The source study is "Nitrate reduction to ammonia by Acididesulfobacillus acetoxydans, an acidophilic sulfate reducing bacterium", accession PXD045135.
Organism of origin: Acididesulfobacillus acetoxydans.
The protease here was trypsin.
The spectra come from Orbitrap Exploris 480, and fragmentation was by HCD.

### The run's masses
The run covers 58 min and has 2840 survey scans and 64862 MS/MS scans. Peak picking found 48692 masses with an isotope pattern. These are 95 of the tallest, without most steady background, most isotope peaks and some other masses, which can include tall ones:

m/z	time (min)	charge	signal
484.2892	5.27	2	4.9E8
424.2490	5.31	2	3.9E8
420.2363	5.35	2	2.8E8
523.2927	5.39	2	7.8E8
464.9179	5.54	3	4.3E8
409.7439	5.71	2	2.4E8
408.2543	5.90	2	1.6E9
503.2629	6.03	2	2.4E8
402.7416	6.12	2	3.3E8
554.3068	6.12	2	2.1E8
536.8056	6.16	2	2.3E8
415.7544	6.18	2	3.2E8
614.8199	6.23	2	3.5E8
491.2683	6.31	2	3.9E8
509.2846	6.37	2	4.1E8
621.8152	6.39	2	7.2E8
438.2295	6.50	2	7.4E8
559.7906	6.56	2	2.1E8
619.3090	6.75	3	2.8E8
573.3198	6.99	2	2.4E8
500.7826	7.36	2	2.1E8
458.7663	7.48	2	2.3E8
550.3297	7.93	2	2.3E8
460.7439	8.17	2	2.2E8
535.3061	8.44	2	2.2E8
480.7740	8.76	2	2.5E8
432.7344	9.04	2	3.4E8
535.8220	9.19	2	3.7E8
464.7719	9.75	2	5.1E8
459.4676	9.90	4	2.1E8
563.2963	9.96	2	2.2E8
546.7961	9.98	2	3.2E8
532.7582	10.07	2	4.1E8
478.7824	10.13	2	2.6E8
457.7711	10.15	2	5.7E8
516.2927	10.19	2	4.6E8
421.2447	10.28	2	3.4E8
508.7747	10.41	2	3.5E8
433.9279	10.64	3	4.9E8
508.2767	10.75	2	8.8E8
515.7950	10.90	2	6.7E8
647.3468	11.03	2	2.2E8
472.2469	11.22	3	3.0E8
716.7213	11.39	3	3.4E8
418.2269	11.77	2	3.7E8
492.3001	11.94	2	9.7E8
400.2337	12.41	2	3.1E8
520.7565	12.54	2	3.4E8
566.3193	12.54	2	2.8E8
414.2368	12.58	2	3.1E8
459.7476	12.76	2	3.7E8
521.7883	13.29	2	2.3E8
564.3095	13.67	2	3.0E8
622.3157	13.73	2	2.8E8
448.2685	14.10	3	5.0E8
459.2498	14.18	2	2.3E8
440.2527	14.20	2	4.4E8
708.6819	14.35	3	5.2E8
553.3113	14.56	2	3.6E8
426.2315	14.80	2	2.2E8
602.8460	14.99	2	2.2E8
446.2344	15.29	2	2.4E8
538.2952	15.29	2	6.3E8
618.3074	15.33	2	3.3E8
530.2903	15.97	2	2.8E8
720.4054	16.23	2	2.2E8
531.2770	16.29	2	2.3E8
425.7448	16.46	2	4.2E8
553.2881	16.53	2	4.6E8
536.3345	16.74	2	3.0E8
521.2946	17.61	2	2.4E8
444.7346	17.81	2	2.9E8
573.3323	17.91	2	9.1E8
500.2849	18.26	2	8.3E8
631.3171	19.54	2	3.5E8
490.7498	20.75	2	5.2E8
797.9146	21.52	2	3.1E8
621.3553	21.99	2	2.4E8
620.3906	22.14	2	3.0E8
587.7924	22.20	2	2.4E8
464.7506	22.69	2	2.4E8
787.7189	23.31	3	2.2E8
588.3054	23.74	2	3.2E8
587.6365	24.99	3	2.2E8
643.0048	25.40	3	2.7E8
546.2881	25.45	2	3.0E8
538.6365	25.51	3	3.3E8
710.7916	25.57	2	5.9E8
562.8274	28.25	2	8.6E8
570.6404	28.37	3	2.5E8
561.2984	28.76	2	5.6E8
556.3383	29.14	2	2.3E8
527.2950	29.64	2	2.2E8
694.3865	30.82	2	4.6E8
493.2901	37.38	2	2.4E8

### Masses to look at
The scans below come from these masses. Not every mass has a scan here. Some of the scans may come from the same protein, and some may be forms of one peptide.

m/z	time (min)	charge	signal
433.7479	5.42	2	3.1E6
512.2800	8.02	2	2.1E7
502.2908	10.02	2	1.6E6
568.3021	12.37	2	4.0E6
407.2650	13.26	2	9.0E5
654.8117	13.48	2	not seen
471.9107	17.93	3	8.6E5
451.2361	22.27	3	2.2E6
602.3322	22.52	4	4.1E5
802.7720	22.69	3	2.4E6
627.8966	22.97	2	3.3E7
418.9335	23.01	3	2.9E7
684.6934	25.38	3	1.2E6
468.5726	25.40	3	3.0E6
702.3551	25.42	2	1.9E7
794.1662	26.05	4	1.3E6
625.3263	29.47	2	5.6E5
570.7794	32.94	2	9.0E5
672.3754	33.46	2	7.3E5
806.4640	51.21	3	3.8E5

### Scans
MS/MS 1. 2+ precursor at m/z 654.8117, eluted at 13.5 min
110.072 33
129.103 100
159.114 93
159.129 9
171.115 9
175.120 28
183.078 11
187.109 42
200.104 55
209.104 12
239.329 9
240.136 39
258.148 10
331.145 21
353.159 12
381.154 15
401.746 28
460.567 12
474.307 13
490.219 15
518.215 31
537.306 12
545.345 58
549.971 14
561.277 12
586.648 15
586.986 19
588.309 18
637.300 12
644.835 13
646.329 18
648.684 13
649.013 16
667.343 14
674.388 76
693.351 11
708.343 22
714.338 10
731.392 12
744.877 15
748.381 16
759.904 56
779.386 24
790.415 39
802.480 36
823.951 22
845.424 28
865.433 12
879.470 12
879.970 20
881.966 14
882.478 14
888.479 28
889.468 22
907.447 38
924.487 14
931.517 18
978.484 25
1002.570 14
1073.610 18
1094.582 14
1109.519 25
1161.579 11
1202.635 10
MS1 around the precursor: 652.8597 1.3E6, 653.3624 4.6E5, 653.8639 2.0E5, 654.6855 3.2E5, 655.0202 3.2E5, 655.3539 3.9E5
Fragment ions:
175.120 y1 +R
561.277 y6
708.343 y7 +F
779.386 y8 +A
907.447 y9 +Q
978.484 y10 +A
1109.519 y11 +M
200.104 b2 +AQ
331.145 b3 +M
183.078 b2-NH3
ID: AQMAQAFNAGSGR (near certain)
Protein: Superfamilies 1 and 2 helicase C-terminal domain protein (DEACI_2615, A0A8S0XY09)
Probably co-isolated: SVEKGKMEAAEKEAVLSR (3+, m/z 654.68): b2 187.109, y4 474.307, y5 545.345, y6 674.388, y7 802.480, y9 1002.570

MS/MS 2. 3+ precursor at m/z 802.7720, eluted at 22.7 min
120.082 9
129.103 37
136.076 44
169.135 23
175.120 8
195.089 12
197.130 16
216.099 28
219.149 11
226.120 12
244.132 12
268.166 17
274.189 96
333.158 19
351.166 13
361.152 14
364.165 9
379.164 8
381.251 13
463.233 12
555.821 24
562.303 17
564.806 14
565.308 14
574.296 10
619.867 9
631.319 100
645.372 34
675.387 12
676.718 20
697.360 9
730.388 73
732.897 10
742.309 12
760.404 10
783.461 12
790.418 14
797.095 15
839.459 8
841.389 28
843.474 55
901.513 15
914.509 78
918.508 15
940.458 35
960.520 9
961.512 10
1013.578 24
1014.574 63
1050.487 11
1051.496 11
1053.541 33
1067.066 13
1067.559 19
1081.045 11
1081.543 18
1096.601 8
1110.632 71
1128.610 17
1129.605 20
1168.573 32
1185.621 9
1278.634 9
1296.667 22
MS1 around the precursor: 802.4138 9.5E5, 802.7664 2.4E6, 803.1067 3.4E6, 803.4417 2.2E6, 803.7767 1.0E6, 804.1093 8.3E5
Fragment ions:
175.120 y1 +R
274.189 y2 +V
574.296 y5 +QGD
631.319 y6 +G
730.388 y7 +V
843.474 y8 +L
914.509 y9 +A
1013.578 y10 +V
1110.632 y11 +P
555.821 y11^2+
619.867 y12^2+ +K
783.461 y15^2+ +VID
901.513 y17^2+ +HV
1014.574 y19^2+ +PE
216.099 b3 +GGT
379.164 b4 +Y
841.389 b8
940.458 b9 +V
1053.541 b10 +I
1168.573 b11 +D
1296.667 b12 +K
697.360 b13^2+ +P
1067.066 b21^2+
361.152 b4-H2O
351.166 a4
797.095 p-NH3^3+
169.135 int PV-CO
197.130 int PV
244.132 int DK
268.166 int PVA
364.165 int PEH
381.251 int PVAL
463.233 int PEHV
562.303 int PEHVV
675.387 int PEHVVI
136.076 imm. Y
1067.559 b21^2+ isotope
ID: GGTYPEHVVIDKPVALVGQGDVR (near certain)
Protein: Parallel beta-helix repeat (Two copies) (DEACI_0713, A0A8S0WLL6)

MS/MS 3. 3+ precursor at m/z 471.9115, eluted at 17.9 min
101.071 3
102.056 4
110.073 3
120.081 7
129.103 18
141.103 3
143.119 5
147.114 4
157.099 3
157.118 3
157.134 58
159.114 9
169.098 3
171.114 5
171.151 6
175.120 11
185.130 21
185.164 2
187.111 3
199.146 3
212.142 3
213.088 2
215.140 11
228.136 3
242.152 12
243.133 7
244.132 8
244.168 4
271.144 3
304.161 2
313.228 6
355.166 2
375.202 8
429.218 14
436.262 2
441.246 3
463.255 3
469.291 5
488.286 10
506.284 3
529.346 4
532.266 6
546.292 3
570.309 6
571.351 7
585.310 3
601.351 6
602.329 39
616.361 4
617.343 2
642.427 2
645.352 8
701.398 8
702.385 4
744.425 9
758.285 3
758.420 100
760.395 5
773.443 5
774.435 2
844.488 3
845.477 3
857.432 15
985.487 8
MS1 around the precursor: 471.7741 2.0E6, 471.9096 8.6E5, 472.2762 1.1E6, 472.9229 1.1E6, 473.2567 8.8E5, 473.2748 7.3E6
Fragment ions:
175.120 y1 +R
532.266 y4 +GHY
645.352 y5 +I
857.432 y7 +PD
429.218 y7^2+
985.487 y9 +GA
243.133 b2 +LE
215.140 a2
102.056 imm. E
110.073 imm. H
ID: LESVGAPDIGHYR (near certain)
Protein: Aldolase-type TIM barrel (DEACI_0159, A0A8S0W9T1)
Probably co-isolated: ALGVNLAER (2+, m/z 471.77): b2 185.130, b3 242.152, y2 304.161, y3 375.202, y4 488.286, y5 602.329, y6 701.398, y7 758.420

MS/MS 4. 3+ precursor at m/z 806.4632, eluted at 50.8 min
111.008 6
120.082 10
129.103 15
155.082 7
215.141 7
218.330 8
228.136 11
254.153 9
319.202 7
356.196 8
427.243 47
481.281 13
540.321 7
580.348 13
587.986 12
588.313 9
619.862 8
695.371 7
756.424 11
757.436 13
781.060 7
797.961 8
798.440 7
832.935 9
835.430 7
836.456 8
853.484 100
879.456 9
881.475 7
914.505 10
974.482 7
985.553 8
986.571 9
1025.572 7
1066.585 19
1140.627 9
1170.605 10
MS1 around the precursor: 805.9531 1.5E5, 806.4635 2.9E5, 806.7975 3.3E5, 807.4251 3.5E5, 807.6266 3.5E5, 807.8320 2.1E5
Fragment ions:
756.424 y6
853.484 y7 +P
427.243 y7^2+
1066.585 y9 +NV
228.136 b3 +AGV
356.196 b4 +Q
540.321 b6 +AI
914.505 b9 +LNF
985.553 b10 +A
836.456 y7-NH3
155.082 int PG
254.153 int PGV
481.281 int PGVLN
580.348 int PGVLNV
120.082 imm. F
ID: AGVQAILNFAPGVLNVPPEIELR (very likely)
Protein: Redox-sensing transcriptional repressor Rex (rex, A0A8S0WKK6)

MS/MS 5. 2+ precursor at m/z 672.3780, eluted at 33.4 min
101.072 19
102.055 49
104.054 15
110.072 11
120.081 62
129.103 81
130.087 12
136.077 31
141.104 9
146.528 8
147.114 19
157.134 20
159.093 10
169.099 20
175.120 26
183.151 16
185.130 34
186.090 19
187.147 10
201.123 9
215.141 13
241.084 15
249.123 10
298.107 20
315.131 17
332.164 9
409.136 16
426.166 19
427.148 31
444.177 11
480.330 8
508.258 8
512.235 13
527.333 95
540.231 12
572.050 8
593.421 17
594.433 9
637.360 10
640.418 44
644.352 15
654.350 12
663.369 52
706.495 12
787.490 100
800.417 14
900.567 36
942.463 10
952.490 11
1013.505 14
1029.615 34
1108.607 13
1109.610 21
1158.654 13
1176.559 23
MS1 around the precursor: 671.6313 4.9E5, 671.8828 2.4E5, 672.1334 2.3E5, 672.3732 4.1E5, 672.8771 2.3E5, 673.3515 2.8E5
Fragment ions:
175.120 y1 +R
527.333 y5
640.418 y6 +L
787.490 y7 +F
900.567 y8 +L
1029.615 y9 +E
1158.654 y10 +E
186.090 b2 +QG
315.131 b3 +E
444.177 b4 +E
298.107 b3-NH3
426.166 b4-H2O
427.148 b4-NH3
540.231 b5-NH3
101.072 a1
663.369 p-H2O^2+
141.104 int PA-CO
157.134 int AL-CO
169.099 int PA
185.130 int AL
102.055 imm. E
120.081 imm. F
ID: QGEELFLPAALR (near certain)
Protein: Phosphohexomutase (DEACI_1405, A0A8S0WF79)

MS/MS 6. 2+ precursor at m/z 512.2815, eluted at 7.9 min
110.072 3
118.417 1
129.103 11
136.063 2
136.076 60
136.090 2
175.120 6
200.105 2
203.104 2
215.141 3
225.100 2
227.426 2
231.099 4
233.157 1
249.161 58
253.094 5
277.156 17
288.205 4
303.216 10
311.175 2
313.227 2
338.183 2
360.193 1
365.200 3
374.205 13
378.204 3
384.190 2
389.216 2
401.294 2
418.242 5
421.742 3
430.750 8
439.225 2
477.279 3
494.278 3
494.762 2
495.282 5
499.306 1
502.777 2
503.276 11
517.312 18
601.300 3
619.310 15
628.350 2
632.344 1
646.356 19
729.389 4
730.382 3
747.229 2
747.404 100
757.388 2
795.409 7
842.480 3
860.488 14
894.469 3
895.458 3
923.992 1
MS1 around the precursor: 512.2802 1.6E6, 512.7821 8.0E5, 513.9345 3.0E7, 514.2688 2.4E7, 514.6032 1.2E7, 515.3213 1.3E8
Fragment ions:
303.216 y2 +RK
418.242 y3 +D
517.312 y4 +V
646.356 y5 +E
747.404 y6 +T
374.205 y6^2+
860.488 y7 +L
430.750 y7^2+
277.156 b2 +YL
378.204 b3 +T
439.225 b7^2+
129.103 y1-H2O
499.306 y4-H2O
628.350 y5-H2O
729.389 y6-H2O
730.382 y6-NH3
365.200 y6-H2O^2+
842.480 y7-H2O
421.742 y7-H2O^2+
360.193 b3-H2O
249.161 a2
503.276 p-H2O^2+
203.104 int TE-CO
215.141 int LT
231.099 int TE
136.076 imm. Y
ID: YLTEVDRK (near certain)
Protein: Redox-sensing transcriptional repressor Rex (rex, A0A8S0WKK6)

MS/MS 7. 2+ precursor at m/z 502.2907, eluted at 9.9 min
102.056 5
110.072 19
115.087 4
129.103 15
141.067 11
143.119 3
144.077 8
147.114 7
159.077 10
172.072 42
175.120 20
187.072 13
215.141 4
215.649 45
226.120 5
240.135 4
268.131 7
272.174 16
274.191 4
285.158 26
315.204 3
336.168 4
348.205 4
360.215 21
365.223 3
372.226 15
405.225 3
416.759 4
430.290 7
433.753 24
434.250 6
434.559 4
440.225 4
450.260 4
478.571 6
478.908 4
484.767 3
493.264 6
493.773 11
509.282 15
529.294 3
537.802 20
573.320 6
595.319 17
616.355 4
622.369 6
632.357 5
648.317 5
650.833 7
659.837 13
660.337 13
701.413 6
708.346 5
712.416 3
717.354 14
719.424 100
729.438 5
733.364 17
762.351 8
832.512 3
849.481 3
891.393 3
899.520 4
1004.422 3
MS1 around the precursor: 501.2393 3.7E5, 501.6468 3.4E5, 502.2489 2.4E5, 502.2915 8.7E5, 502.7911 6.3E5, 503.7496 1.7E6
Fragment ions:
147.114 y1 +K
315.204 y3 +PA
372.226 y4 +G
509.282 y5 +H
622.369 y6 +L
719.424 y7 +P
360.215 y7^2+
832.512 y8 +L
416.759 y8^2+
172.072 b2 +NG
285.158 b3 +L
632.357 b6 +PLH
129.103 y1-H2O
268.131 b3-NH3
144.077 a2
493.773 p-NH3^2+
226.120 int GPA
348.205 int PLH
405.225 int PLHG
573.320 int PLHGPA
110.072 imm. H
ID: NGLPLHGPAK (near certain)
Protein: Prokaryotic signal transducing protein (DEACI_2494, A0A8S0Y397)

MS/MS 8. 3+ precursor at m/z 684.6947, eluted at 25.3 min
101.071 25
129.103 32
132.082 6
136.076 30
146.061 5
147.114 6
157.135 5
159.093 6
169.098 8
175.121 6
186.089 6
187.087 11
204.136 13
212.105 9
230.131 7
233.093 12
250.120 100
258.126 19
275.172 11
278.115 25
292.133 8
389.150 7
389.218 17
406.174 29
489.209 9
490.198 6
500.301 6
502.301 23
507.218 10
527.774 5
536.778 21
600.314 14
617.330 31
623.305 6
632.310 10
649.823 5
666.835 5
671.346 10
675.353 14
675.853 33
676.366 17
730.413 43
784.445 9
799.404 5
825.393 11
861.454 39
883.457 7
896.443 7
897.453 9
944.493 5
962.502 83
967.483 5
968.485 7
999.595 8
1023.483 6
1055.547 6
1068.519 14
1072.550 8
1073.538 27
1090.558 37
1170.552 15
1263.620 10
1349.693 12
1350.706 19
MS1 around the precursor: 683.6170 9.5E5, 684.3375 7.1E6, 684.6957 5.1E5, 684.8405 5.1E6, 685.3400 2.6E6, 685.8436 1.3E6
Fragment ions:
175.121 y1 +R
600.314 y6
671.346 y7 +A
784.445 y8 +L
1055.547 y11 +DGV
649.823 y13^2+ +NE
186.089 b2 +GQ
101.071 imm. Q
159.093 imm. W
ID: GQIIWRNEDGVLAGAAEPR (very likely)
Protein: Acylase ACY 1 (DEACI_1130, A0A8S0XVS0)
Probably co-isolated: NYQTMLDLNAGK (2+, m/z 684.34): y1 147.114, y2 204.136, y3 275.172, b2 278.115, y4 389.218, b3 406.174, y5 502.301, y6 617.330, y7 730.413, y8 861.454, y9 962.502, y10 1090.558

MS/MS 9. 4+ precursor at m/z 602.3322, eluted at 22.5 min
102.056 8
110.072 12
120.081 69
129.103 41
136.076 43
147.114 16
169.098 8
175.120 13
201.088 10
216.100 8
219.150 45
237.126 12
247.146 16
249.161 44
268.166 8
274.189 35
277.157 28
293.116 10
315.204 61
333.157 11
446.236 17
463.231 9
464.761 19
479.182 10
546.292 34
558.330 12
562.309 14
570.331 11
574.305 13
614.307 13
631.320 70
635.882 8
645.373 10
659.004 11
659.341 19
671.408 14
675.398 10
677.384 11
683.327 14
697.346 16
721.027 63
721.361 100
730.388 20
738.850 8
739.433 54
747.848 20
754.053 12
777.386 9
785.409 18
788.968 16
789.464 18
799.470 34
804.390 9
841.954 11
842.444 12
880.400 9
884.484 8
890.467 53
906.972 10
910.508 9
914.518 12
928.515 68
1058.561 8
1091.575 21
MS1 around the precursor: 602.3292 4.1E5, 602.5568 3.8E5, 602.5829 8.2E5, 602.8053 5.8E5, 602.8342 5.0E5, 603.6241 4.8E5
The same neutral mass as scan 2, at another charge and at about the same time. Shared peaks include scan 2's b3, y1, y2, y5, y6, y7 and y9.
Fragment ions:
175.120 y1 +R
274.189 y2 +V
446.236 y4 +GD
574.305 y5 +Q
631.320 y6 +G
730.388 y7 +V
914.518 y9 +AL
677.384 y13^2+
216.100 b3 +GGT
1058.561 b21-NH3^2+
102.056 imm. E
110.072 imm. H
136.076 imm. Y
ID: GGTYPEHVVIDKPVALVGQGDVR (very likely)
Protein: Parallel beta-helix repeat (Two copies) (DEACI_0713, A0A8S0WLL6)

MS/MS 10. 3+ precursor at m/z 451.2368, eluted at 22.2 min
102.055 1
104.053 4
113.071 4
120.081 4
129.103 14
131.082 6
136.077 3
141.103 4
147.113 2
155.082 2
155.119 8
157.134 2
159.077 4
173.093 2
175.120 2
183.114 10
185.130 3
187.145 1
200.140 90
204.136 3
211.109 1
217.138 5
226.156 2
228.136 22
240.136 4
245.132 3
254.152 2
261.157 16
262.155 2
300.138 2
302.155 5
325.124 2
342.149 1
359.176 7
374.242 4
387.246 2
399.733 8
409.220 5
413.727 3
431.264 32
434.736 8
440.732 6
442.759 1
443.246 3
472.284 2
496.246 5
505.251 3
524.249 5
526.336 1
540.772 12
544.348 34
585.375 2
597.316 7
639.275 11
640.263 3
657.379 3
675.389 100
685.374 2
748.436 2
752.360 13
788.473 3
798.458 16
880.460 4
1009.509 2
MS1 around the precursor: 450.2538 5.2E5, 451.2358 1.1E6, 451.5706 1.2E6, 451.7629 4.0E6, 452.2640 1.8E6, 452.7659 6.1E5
Fragment ions:
175.120 y1 +R
262.155 y2 +S
409.220 y3 +F
524.249 y4 +D
639.275 y5 +D
752.360 y6 +I
880.460 y7 +K
440.732 y7^2+
1009.509 y8 +E
505.251 y8^2+
540.772 y9^2+ +A
597.316 y10^2+ +L
159.077 b2 +GT
496.246 y8-H2O^2+
254.152 b3-H2O
131.082 a2
102.055 imm. E
120.081 imm. F
ID: GTLAEKIDDFSR (near certain)
Protein: Acylase ACY 1 (DEACI_1130, A0A8S0XVS0)
Probably co-isolated: NIMIGLGGK (2+, m/z 451.76): y1 147.113, y2 204.136, b2 228.136, y3 261.157, b3 359.176, y4 374.242, y5 431.264, y6 544.348, y7 675.389, y8 788.473

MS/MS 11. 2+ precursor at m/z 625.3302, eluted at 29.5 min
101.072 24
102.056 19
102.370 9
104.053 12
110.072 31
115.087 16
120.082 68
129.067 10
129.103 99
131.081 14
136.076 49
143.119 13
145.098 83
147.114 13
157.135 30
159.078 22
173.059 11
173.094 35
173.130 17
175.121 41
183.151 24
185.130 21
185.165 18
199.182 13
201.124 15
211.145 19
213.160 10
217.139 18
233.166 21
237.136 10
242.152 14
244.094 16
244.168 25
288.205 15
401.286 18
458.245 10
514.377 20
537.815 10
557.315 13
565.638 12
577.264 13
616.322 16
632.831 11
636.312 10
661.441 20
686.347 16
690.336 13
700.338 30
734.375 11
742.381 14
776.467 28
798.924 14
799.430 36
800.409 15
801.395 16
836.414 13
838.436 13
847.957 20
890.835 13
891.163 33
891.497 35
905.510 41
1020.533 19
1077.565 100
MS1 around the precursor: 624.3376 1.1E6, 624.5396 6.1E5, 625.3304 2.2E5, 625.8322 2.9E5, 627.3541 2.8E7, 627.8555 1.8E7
Fragment ions:
175.121 y1 +R
288.205 y2 +I
401.286 y3 +L
514.377 y4 +I
661.441 y5 +F
776.467 y6 +D
905.510 y7 +E
1020.533 y8 +D
1077.565 y9 +G
173.094 b2 +TA
145.098 a2
616.322 p-H2O^2+
244.094 int AGD
102.056 imm. E
120.082 imm. F
ID: TAGDEDFILIR (near certain)
Protein: Superfamilies 1 and 2 helicase C-terminal domain protein (DEACI_2615, A0A8S0XY09)

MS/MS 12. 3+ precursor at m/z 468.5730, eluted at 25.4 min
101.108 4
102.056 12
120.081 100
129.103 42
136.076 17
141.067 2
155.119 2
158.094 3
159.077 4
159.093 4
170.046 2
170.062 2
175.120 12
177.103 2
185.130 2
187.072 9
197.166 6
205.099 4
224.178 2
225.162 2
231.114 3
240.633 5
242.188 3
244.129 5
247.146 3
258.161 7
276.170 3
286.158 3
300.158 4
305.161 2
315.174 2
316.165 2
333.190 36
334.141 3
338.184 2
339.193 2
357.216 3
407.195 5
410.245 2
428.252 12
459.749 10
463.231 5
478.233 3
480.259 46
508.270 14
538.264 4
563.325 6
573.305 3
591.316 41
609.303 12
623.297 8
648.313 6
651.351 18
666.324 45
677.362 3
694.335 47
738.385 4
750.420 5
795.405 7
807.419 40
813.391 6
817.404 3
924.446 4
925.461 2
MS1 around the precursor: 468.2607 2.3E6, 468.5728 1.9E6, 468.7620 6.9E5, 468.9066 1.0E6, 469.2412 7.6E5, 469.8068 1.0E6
Fragment ions:
175.120 y1 +R
276.170 y2 +T
333.190 y3 +G
480.259 y4 +F
240.633 y4^2+
609.303 y5 +E
666.324 y6 +G
813.391 y7 +F
407.195 y7^2+
244.129 b2 +KD
357.216 b3 +L
428.252 b4 +A
591.316 b5 +Y
738.385 b6 +F
795.405 b7 +G
924.446 b8 +E
158.094 y1-NH3
258.161 y2-H2O
315.174 y3-H2O
316.165 y3-NH3
463.231 y4-NH3
648.313 y6-H2O
410.245 b4-H2O
573.305 b5-H2O
101.108 a1
563.325 a5
141.067 int GT-H2O
159.077 int GT
177.103 int FG-CO
185.130 int LA
187.072 int GE
205.099 int FG
300.158 int DLA
334.141 int FGE
102.056 imm. E
120.081 imm. F
136.076 imm. Y
ID: KDLAYFGEFGTR (near certain)
Protein: Redox-sensing transcriptional repressor Rex (rex, A0A8S0WKK6)
Probably co-isolated: KLADWFR (2+, m/z 468.26): b2 242.188, y3 508.270, y4 623.297, y5 694.335, y6 807.419

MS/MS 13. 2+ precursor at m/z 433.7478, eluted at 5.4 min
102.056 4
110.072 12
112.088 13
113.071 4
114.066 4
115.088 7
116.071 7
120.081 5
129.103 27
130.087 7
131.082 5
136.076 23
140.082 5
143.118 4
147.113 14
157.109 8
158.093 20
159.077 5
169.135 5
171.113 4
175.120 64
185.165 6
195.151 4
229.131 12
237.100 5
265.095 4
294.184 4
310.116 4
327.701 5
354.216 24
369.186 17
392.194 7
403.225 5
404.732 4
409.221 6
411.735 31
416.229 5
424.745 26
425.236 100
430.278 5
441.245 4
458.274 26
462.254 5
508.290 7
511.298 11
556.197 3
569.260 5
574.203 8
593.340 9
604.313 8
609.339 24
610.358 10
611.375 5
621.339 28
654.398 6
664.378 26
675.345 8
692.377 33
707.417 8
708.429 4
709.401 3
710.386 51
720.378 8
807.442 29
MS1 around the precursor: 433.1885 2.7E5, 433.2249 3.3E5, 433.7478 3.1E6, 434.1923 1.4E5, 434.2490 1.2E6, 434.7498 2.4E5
Fragment ions:
175.120 y1 +R
409.221 y3 +YA
508.290 y4 +V
609.339 y5 +T
710.386 y6 +T
458.274 b4
621.339 b5 +Y
692.377 b6 +A
157.109 y1-H2O
158.093 y1-NH3
229.131 y2-NH3
392.194 y3-NH3
441.245 b4-NH3
604.313 b5-NH3
675.345 b6-NH3
430.278 a4
593.340 a5
664.378 a6
424.745 p-H2O^2+
425.236 p-NH3^2+
112.088 imm. R-NH3
136.076 imm. Y
ID: RTTVYAR (near certain)
Protein: Acylase ACY 1 (DEACI_1130, A0A8S0XVS0)

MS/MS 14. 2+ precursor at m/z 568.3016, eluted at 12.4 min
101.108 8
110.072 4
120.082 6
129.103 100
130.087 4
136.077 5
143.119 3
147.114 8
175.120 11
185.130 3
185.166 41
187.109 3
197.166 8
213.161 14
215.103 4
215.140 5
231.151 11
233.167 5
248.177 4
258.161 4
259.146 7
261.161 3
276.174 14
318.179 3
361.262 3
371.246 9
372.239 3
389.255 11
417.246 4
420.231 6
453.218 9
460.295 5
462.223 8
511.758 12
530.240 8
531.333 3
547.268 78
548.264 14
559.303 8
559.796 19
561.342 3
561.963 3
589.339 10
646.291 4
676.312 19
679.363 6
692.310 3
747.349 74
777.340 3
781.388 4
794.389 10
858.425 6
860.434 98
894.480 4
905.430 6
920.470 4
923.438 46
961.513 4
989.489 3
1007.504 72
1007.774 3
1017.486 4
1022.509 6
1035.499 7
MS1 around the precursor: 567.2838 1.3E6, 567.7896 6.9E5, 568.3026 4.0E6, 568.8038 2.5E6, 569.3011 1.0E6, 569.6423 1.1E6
Fragment ions:
175.120 y1 +R
547.268 y5
676.312 y6 +E
747.349 y7 +A
860.434 y8 +I
1007.504 y9 +F
276.174 b2 +KF
389.255 b3 +I
460.295 b4 +A
589.339 b5 +E
530.240 y5-NH3
989.489 y9-H2O
258.161 b2-H2O
259.146 b2-NH3
371.246 b3-H2O
101.108 a1
248.177 a2
361.262 a3
561.342 a5
559.303 p-H2O^2+
559.796 p-NH3^2+
185.130 int IA
233.167 int FI-CO
261.161 int FI
120.082 imm. F
ID: KFIAEPGSMR (near certain)
Protein: Acylase ACY 1 (DEACI_1130, A0A8S0XVS0)

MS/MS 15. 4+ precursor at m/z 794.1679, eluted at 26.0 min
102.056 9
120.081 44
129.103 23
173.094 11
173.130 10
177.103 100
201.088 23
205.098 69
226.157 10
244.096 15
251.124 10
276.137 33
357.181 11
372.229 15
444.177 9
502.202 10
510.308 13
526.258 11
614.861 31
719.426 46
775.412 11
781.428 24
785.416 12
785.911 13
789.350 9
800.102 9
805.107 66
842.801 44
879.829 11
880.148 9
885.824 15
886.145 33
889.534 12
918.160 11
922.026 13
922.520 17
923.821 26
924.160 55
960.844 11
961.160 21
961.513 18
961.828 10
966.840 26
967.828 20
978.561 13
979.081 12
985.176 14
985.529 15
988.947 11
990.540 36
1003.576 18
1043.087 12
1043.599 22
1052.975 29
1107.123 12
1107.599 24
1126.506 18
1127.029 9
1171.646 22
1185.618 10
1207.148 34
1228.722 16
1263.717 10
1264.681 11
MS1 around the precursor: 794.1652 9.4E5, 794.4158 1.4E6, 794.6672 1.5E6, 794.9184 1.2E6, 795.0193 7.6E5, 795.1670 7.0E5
Fragment ions:
372.229 y4
719.426 y7 +PLH
889.534 y9 +GL
1003.576 y10 +N
1228.722 y12 +PK
614.861 y12^2+
922.026 y17^2+
978.561 y18^2+ +L
1043.087 y19^2+ +E
1107.123 y20^2+ +Q
1171.646 y21^2+ +E
781.428 y21^3+
1207.148 y22^2+ +A
805.107 y22^3+
1263.717 y23^2+ +L
842.801 y23^3+
885.824 y24^3+ +E
923.821 y25^3+ +N
966.840 y26^3+ +E
990.540 y27^3+ +A
205.098 b2 +GF
276.137 b3 +A
129.103 y1-H2O
502.202 b5-NH3
177.103 a2
173.094 int AE-CO
201.088 int AE
226.157 int PK
244.096 int EN
357.181 int NEL
444.177 int AENE
510.308 int PKNGL
102.056 imm. E
120.081 imm. F
922.520 y17^2+ isotope
924.160 y25^3+ isotope
ID: GFAENELAEQELSERELPKNGLPLHGPAK (near certain)
Protein: Prokaryotic signal transducing protein (DEACI_2494, A0A8S0Y397)

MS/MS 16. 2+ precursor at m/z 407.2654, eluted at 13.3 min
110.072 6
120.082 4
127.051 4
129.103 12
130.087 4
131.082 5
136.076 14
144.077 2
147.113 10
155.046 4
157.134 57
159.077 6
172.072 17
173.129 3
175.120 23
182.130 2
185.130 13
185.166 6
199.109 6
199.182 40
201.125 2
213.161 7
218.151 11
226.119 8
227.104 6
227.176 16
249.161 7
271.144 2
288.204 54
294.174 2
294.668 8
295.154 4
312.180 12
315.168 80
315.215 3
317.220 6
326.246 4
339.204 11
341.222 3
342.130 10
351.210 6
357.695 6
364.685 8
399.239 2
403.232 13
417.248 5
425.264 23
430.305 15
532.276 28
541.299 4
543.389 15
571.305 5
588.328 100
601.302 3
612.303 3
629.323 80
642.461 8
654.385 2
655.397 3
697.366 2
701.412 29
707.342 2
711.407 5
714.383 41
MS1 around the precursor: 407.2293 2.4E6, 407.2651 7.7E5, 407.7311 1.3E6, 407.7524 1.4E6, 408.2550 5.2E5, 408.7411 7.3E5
Fragment ions:
147.113 y1 +K
218.151 y2 +A
317.220 y3 +V
430.305 y4 +L
543.389 y5 +I
642.461 y6 +V
172.072 b2 +GN
271.144 b3 +V
129.103 y1-H2O
130.087 y1-NH3
201.125 y2-NH3
155.046 b2-NH3
144.077 a2
ID: GNVILVAK (very likely)
Protein: Parallel beta-helix repeat (Two copies) (DEACI_0713, A0A8S0WLL6)

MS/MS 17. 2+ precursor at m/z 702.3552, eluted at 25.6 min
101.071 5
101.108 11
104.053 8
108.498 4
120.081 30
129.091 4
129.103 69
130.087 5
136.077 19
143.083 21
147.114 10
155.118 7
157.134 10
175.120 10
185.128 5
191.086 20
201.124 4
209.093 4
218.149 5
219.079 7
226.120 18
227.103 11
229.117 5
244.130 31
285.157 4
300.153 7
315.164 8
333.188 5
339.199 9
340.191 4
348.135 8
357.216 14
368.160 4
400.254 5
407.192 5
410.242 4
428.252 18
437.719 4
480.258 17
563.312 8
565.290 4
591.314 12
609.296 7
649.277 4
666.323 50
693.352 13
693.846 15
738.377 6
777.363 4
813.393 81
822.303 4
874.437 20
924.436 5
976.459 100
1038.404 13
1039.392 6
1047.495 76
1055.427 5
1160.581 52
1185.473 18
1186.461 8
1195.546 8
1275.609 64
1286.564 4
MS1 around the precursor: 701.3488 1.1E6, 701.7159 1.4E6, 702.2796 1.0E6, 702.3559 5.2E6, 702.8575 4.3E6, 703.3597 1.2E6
The same neutral mass as scan 12, at another charge and at about the same time. The peaks in common include that scan's b5, b6, y1, y3, y4, y5, y6 and y7.
Fragment ions:
175.120 y1 +R
333.188 y3 +GT
480.258 y4 +F
609.296 y5 +E
666.323 y6 +G
813.393 y7 +F
976.459 y8 +Y
1047.495 y9 +A
1160.581 y10 +L
1275.609 y11 +D
244.130 b2 +KD
357.216 b3 +L
428.252 b4 +A
591.314 b5 +Y
738.377 b6 +F
226.120 b2-H2O
227.103 b2-NH3
339.199 b3-H2O
340.191 b3-NH3
410.242 b4-H2O
101.108 a1
400.254 a4
693.352 p-H2O^2+
693.846 p-NH3^2+
157.134 int LA-CO
185.128 int LA
201.124 int DL-CO
229.117 int DL
368.160 int YFG
120.081 imm. F
136.077 imm. Y
ID: KDLAYFGEFGTR (near certain)
Protein: Redox-sensing transcriptional repressor Rex (rex, A0A8S0WKK6)

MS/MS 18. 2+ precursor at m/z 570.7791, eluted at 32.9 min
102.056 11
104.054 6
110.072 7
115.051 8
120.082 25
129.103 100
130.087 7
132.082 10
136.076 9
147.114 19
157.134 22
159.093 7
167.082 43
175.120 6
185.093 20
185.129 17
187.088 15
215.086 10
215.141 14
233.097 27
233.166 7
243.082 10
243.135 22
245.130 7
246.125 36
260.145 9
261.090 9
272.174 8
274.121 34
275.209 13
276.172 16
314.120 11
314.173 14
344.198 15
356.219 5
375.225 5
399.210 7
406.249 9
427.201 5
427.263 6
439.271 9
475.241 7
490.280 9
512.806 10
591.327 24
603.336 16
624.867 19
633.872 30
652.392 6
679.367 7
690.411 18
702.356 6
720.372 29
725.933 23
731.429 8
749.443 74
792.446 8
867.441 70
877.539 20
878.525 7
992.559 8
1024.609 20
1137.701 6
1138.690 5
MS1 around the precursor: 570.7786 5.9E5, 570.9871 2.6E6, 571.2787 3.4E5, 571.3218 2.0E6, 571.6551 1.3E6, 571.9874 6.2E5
Fragment ions:
175.120 y1 +R
272.174 y2 +P
490.280 y4 +FA
591.327 y5 +T
720.372 y6 +E
867.441 y7 +F
274.121 b2 +SW
702.356 y6-H2O
246.125 a2
102.056 imm. E
120.082 imm. F
159.093 imm. W
ID: SWFETFAPR (near certain)
Protein: Acylase ACY 1 (DEACI_1130, A0A8S0XVS0)
Probably co-isolated: EMALELFKPFVMKK (3+, m/z 570.99): y1 147.114, b2 261.090, y2 275.209, y3 406.249, y5 652.392, y6 749.443, y7 877.539, y8 1024.609

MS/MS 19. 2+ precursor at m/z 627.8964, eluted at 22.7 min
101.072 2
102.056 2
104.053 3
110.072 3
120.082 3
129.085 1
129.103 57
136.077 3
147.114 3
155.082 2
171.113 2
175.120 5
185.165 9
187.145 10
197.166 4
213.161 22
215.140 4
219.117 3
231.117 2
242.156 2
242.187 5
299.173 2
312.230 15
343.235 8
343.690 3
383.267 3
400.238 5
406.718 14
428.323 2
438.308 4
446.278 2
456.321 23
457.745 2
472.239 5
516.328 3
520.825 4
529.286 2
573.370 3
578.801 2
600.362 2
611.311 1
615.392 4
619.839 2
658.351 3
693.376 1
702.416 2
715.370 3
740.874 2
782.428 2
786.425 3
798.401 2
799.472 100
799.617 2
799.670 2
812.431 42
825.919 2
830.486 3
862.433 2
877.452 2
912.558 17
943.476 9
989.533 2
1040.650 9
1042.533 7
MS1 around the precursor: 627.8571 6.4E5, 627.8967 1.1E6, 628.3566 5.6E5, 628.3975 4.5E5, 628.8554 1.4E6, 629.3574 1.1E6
Fragment ions:
175.120 y1 +R
573.370 y5
702.416 y6 +E
799.472 y7 +P
400.238 y7^2+
912.558 y8 +I
1040.650 y9 +K
520.825 y9^2+
215.140 b2 +TL
343.235 b3 +K
456.321 b4 +I
438.308 b4-H2O
187.145 a2
428.323 a4
242.187 int LK
102.056 imm. E
ID: TLKIPEATIIR (near certain)
Protein: Redox-sensing transcriptional repressor Rex (rex, A0A8S0WKK6)
Probably co-isolated: VLVMPGPDTAVR (2+, m/z 627.85): b2 213.161, b3 312.230, y6 658.351, y8 812.431, y9 943.476, y10 1042.533

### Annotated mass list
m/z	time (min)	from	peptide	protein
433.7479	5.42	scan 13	RTTVYAR	Acylase ACY 1 (A0A8S0XVS0)
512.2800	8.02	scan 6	YLTEVDRK	rex
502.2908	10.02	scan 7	NGLPLHGPAK	Prokaryotic signal transducing protein (A0A8S0Y397)
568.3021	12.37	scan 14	KFIAEPGSMR	Acylase ACY 1 (A0A8S0XVS0)
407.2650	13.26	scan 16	GNVILVAK	Parallel beta-helix repeat (Two copies) (A0A8S0WLL6)
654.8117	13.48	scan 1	AQMAQAFNAGSGR	Superfamilies 1 and 2 helicase C-terminal domain protein (A0A8S0XY09)
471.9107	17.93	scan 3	LESVGAPDIGHYR	Aldolase-type TIM barrel (A0A8S0W9T1)
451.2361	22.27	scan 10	GTLAEKIDDFSR	Acylase ACY 1 (A0A8S0XVS0)
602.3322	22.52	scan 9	GGTYPEHVVIDKPVALVGQGDVR	Parallel beta-helix repeat (Two copies) (A0A8S0WLL6)
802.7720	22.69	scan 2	GGTYPEHVVIDKPVALVGQGDVR	Parallel beta-helix repeat (Two copies) (A0A8S0WLL6)
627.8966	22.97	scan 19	TLKIPEATIIR	rex
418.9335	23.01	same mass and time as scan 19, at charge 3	TLKIPEATIIR	rex
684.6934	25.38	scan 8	GQIIWRNEDGVLAGAAEPR	Acylase ACY 1 (A0A8S0XVS0)
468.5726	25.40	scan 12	KDLAYFGEFGTR	rex
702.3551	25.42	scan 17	KDLAYFGEFGTR	rex
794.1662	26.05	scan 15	GFAENELAEQELSERELPKNGLPLHGPAK	Prokaryotic signal transducing protein (A0A8S0Y397)
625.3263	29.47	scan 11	TAGDEDFILIR	Superfamilies 1 and 2 helicase C-terminal domain protein (A0A8S0XY09)
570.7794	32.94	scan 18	SWFETFAPR	Acylase ACY 1 (A0A8S0XVS0)
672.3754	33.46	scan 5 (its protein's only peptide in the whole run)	QGEELFLPAALR	Phosphohexomutase (A0A8S0WF79) (rests on one peptide)
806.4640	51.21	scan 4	AGVQAILNFAPGVLNVPPEIELR	rex

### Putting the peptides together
- Scans 1 and 11: 2 peptides of Superfamilies 1 and 2 helicase C-terminal domain protein (DEACI_2615, A0A8S0XY09). These scans cover residues 411-421 and 967-979 of its 1080 residues.
- Scans 2, 9 and 16: 2 peptides of Parallel beta-helix repeat (Two copies) (DEACI_0713, A0A8S0WLL6). These scans cover residues 63-85 and 92-99 of its 477 residues.
- Scans 4, 6, 12, 17 and 19: 4 peptides of Redox-sensing transcriptional repressor Rex (rex, A0A8S0WKK6). These scans cover residues 32-42, 49-56, 79-90 and 197-219 of its 239 residues.
- Scans 7 and 15: 2 peptides of Prokaryotic signal transducing protein (DEACI_2494, A0A8S0Y397). These scans cover residues 131-159 of its 209 residues.
- Scans 8, 10, 13, 14 and 18: 5 peptides of Acylase ACY 1 (DEACI_1130, A0A8S0XVS0). These scans cover residues 14-20, 178-186, 219-230, 310-319 and 509-527 of its 535 residues.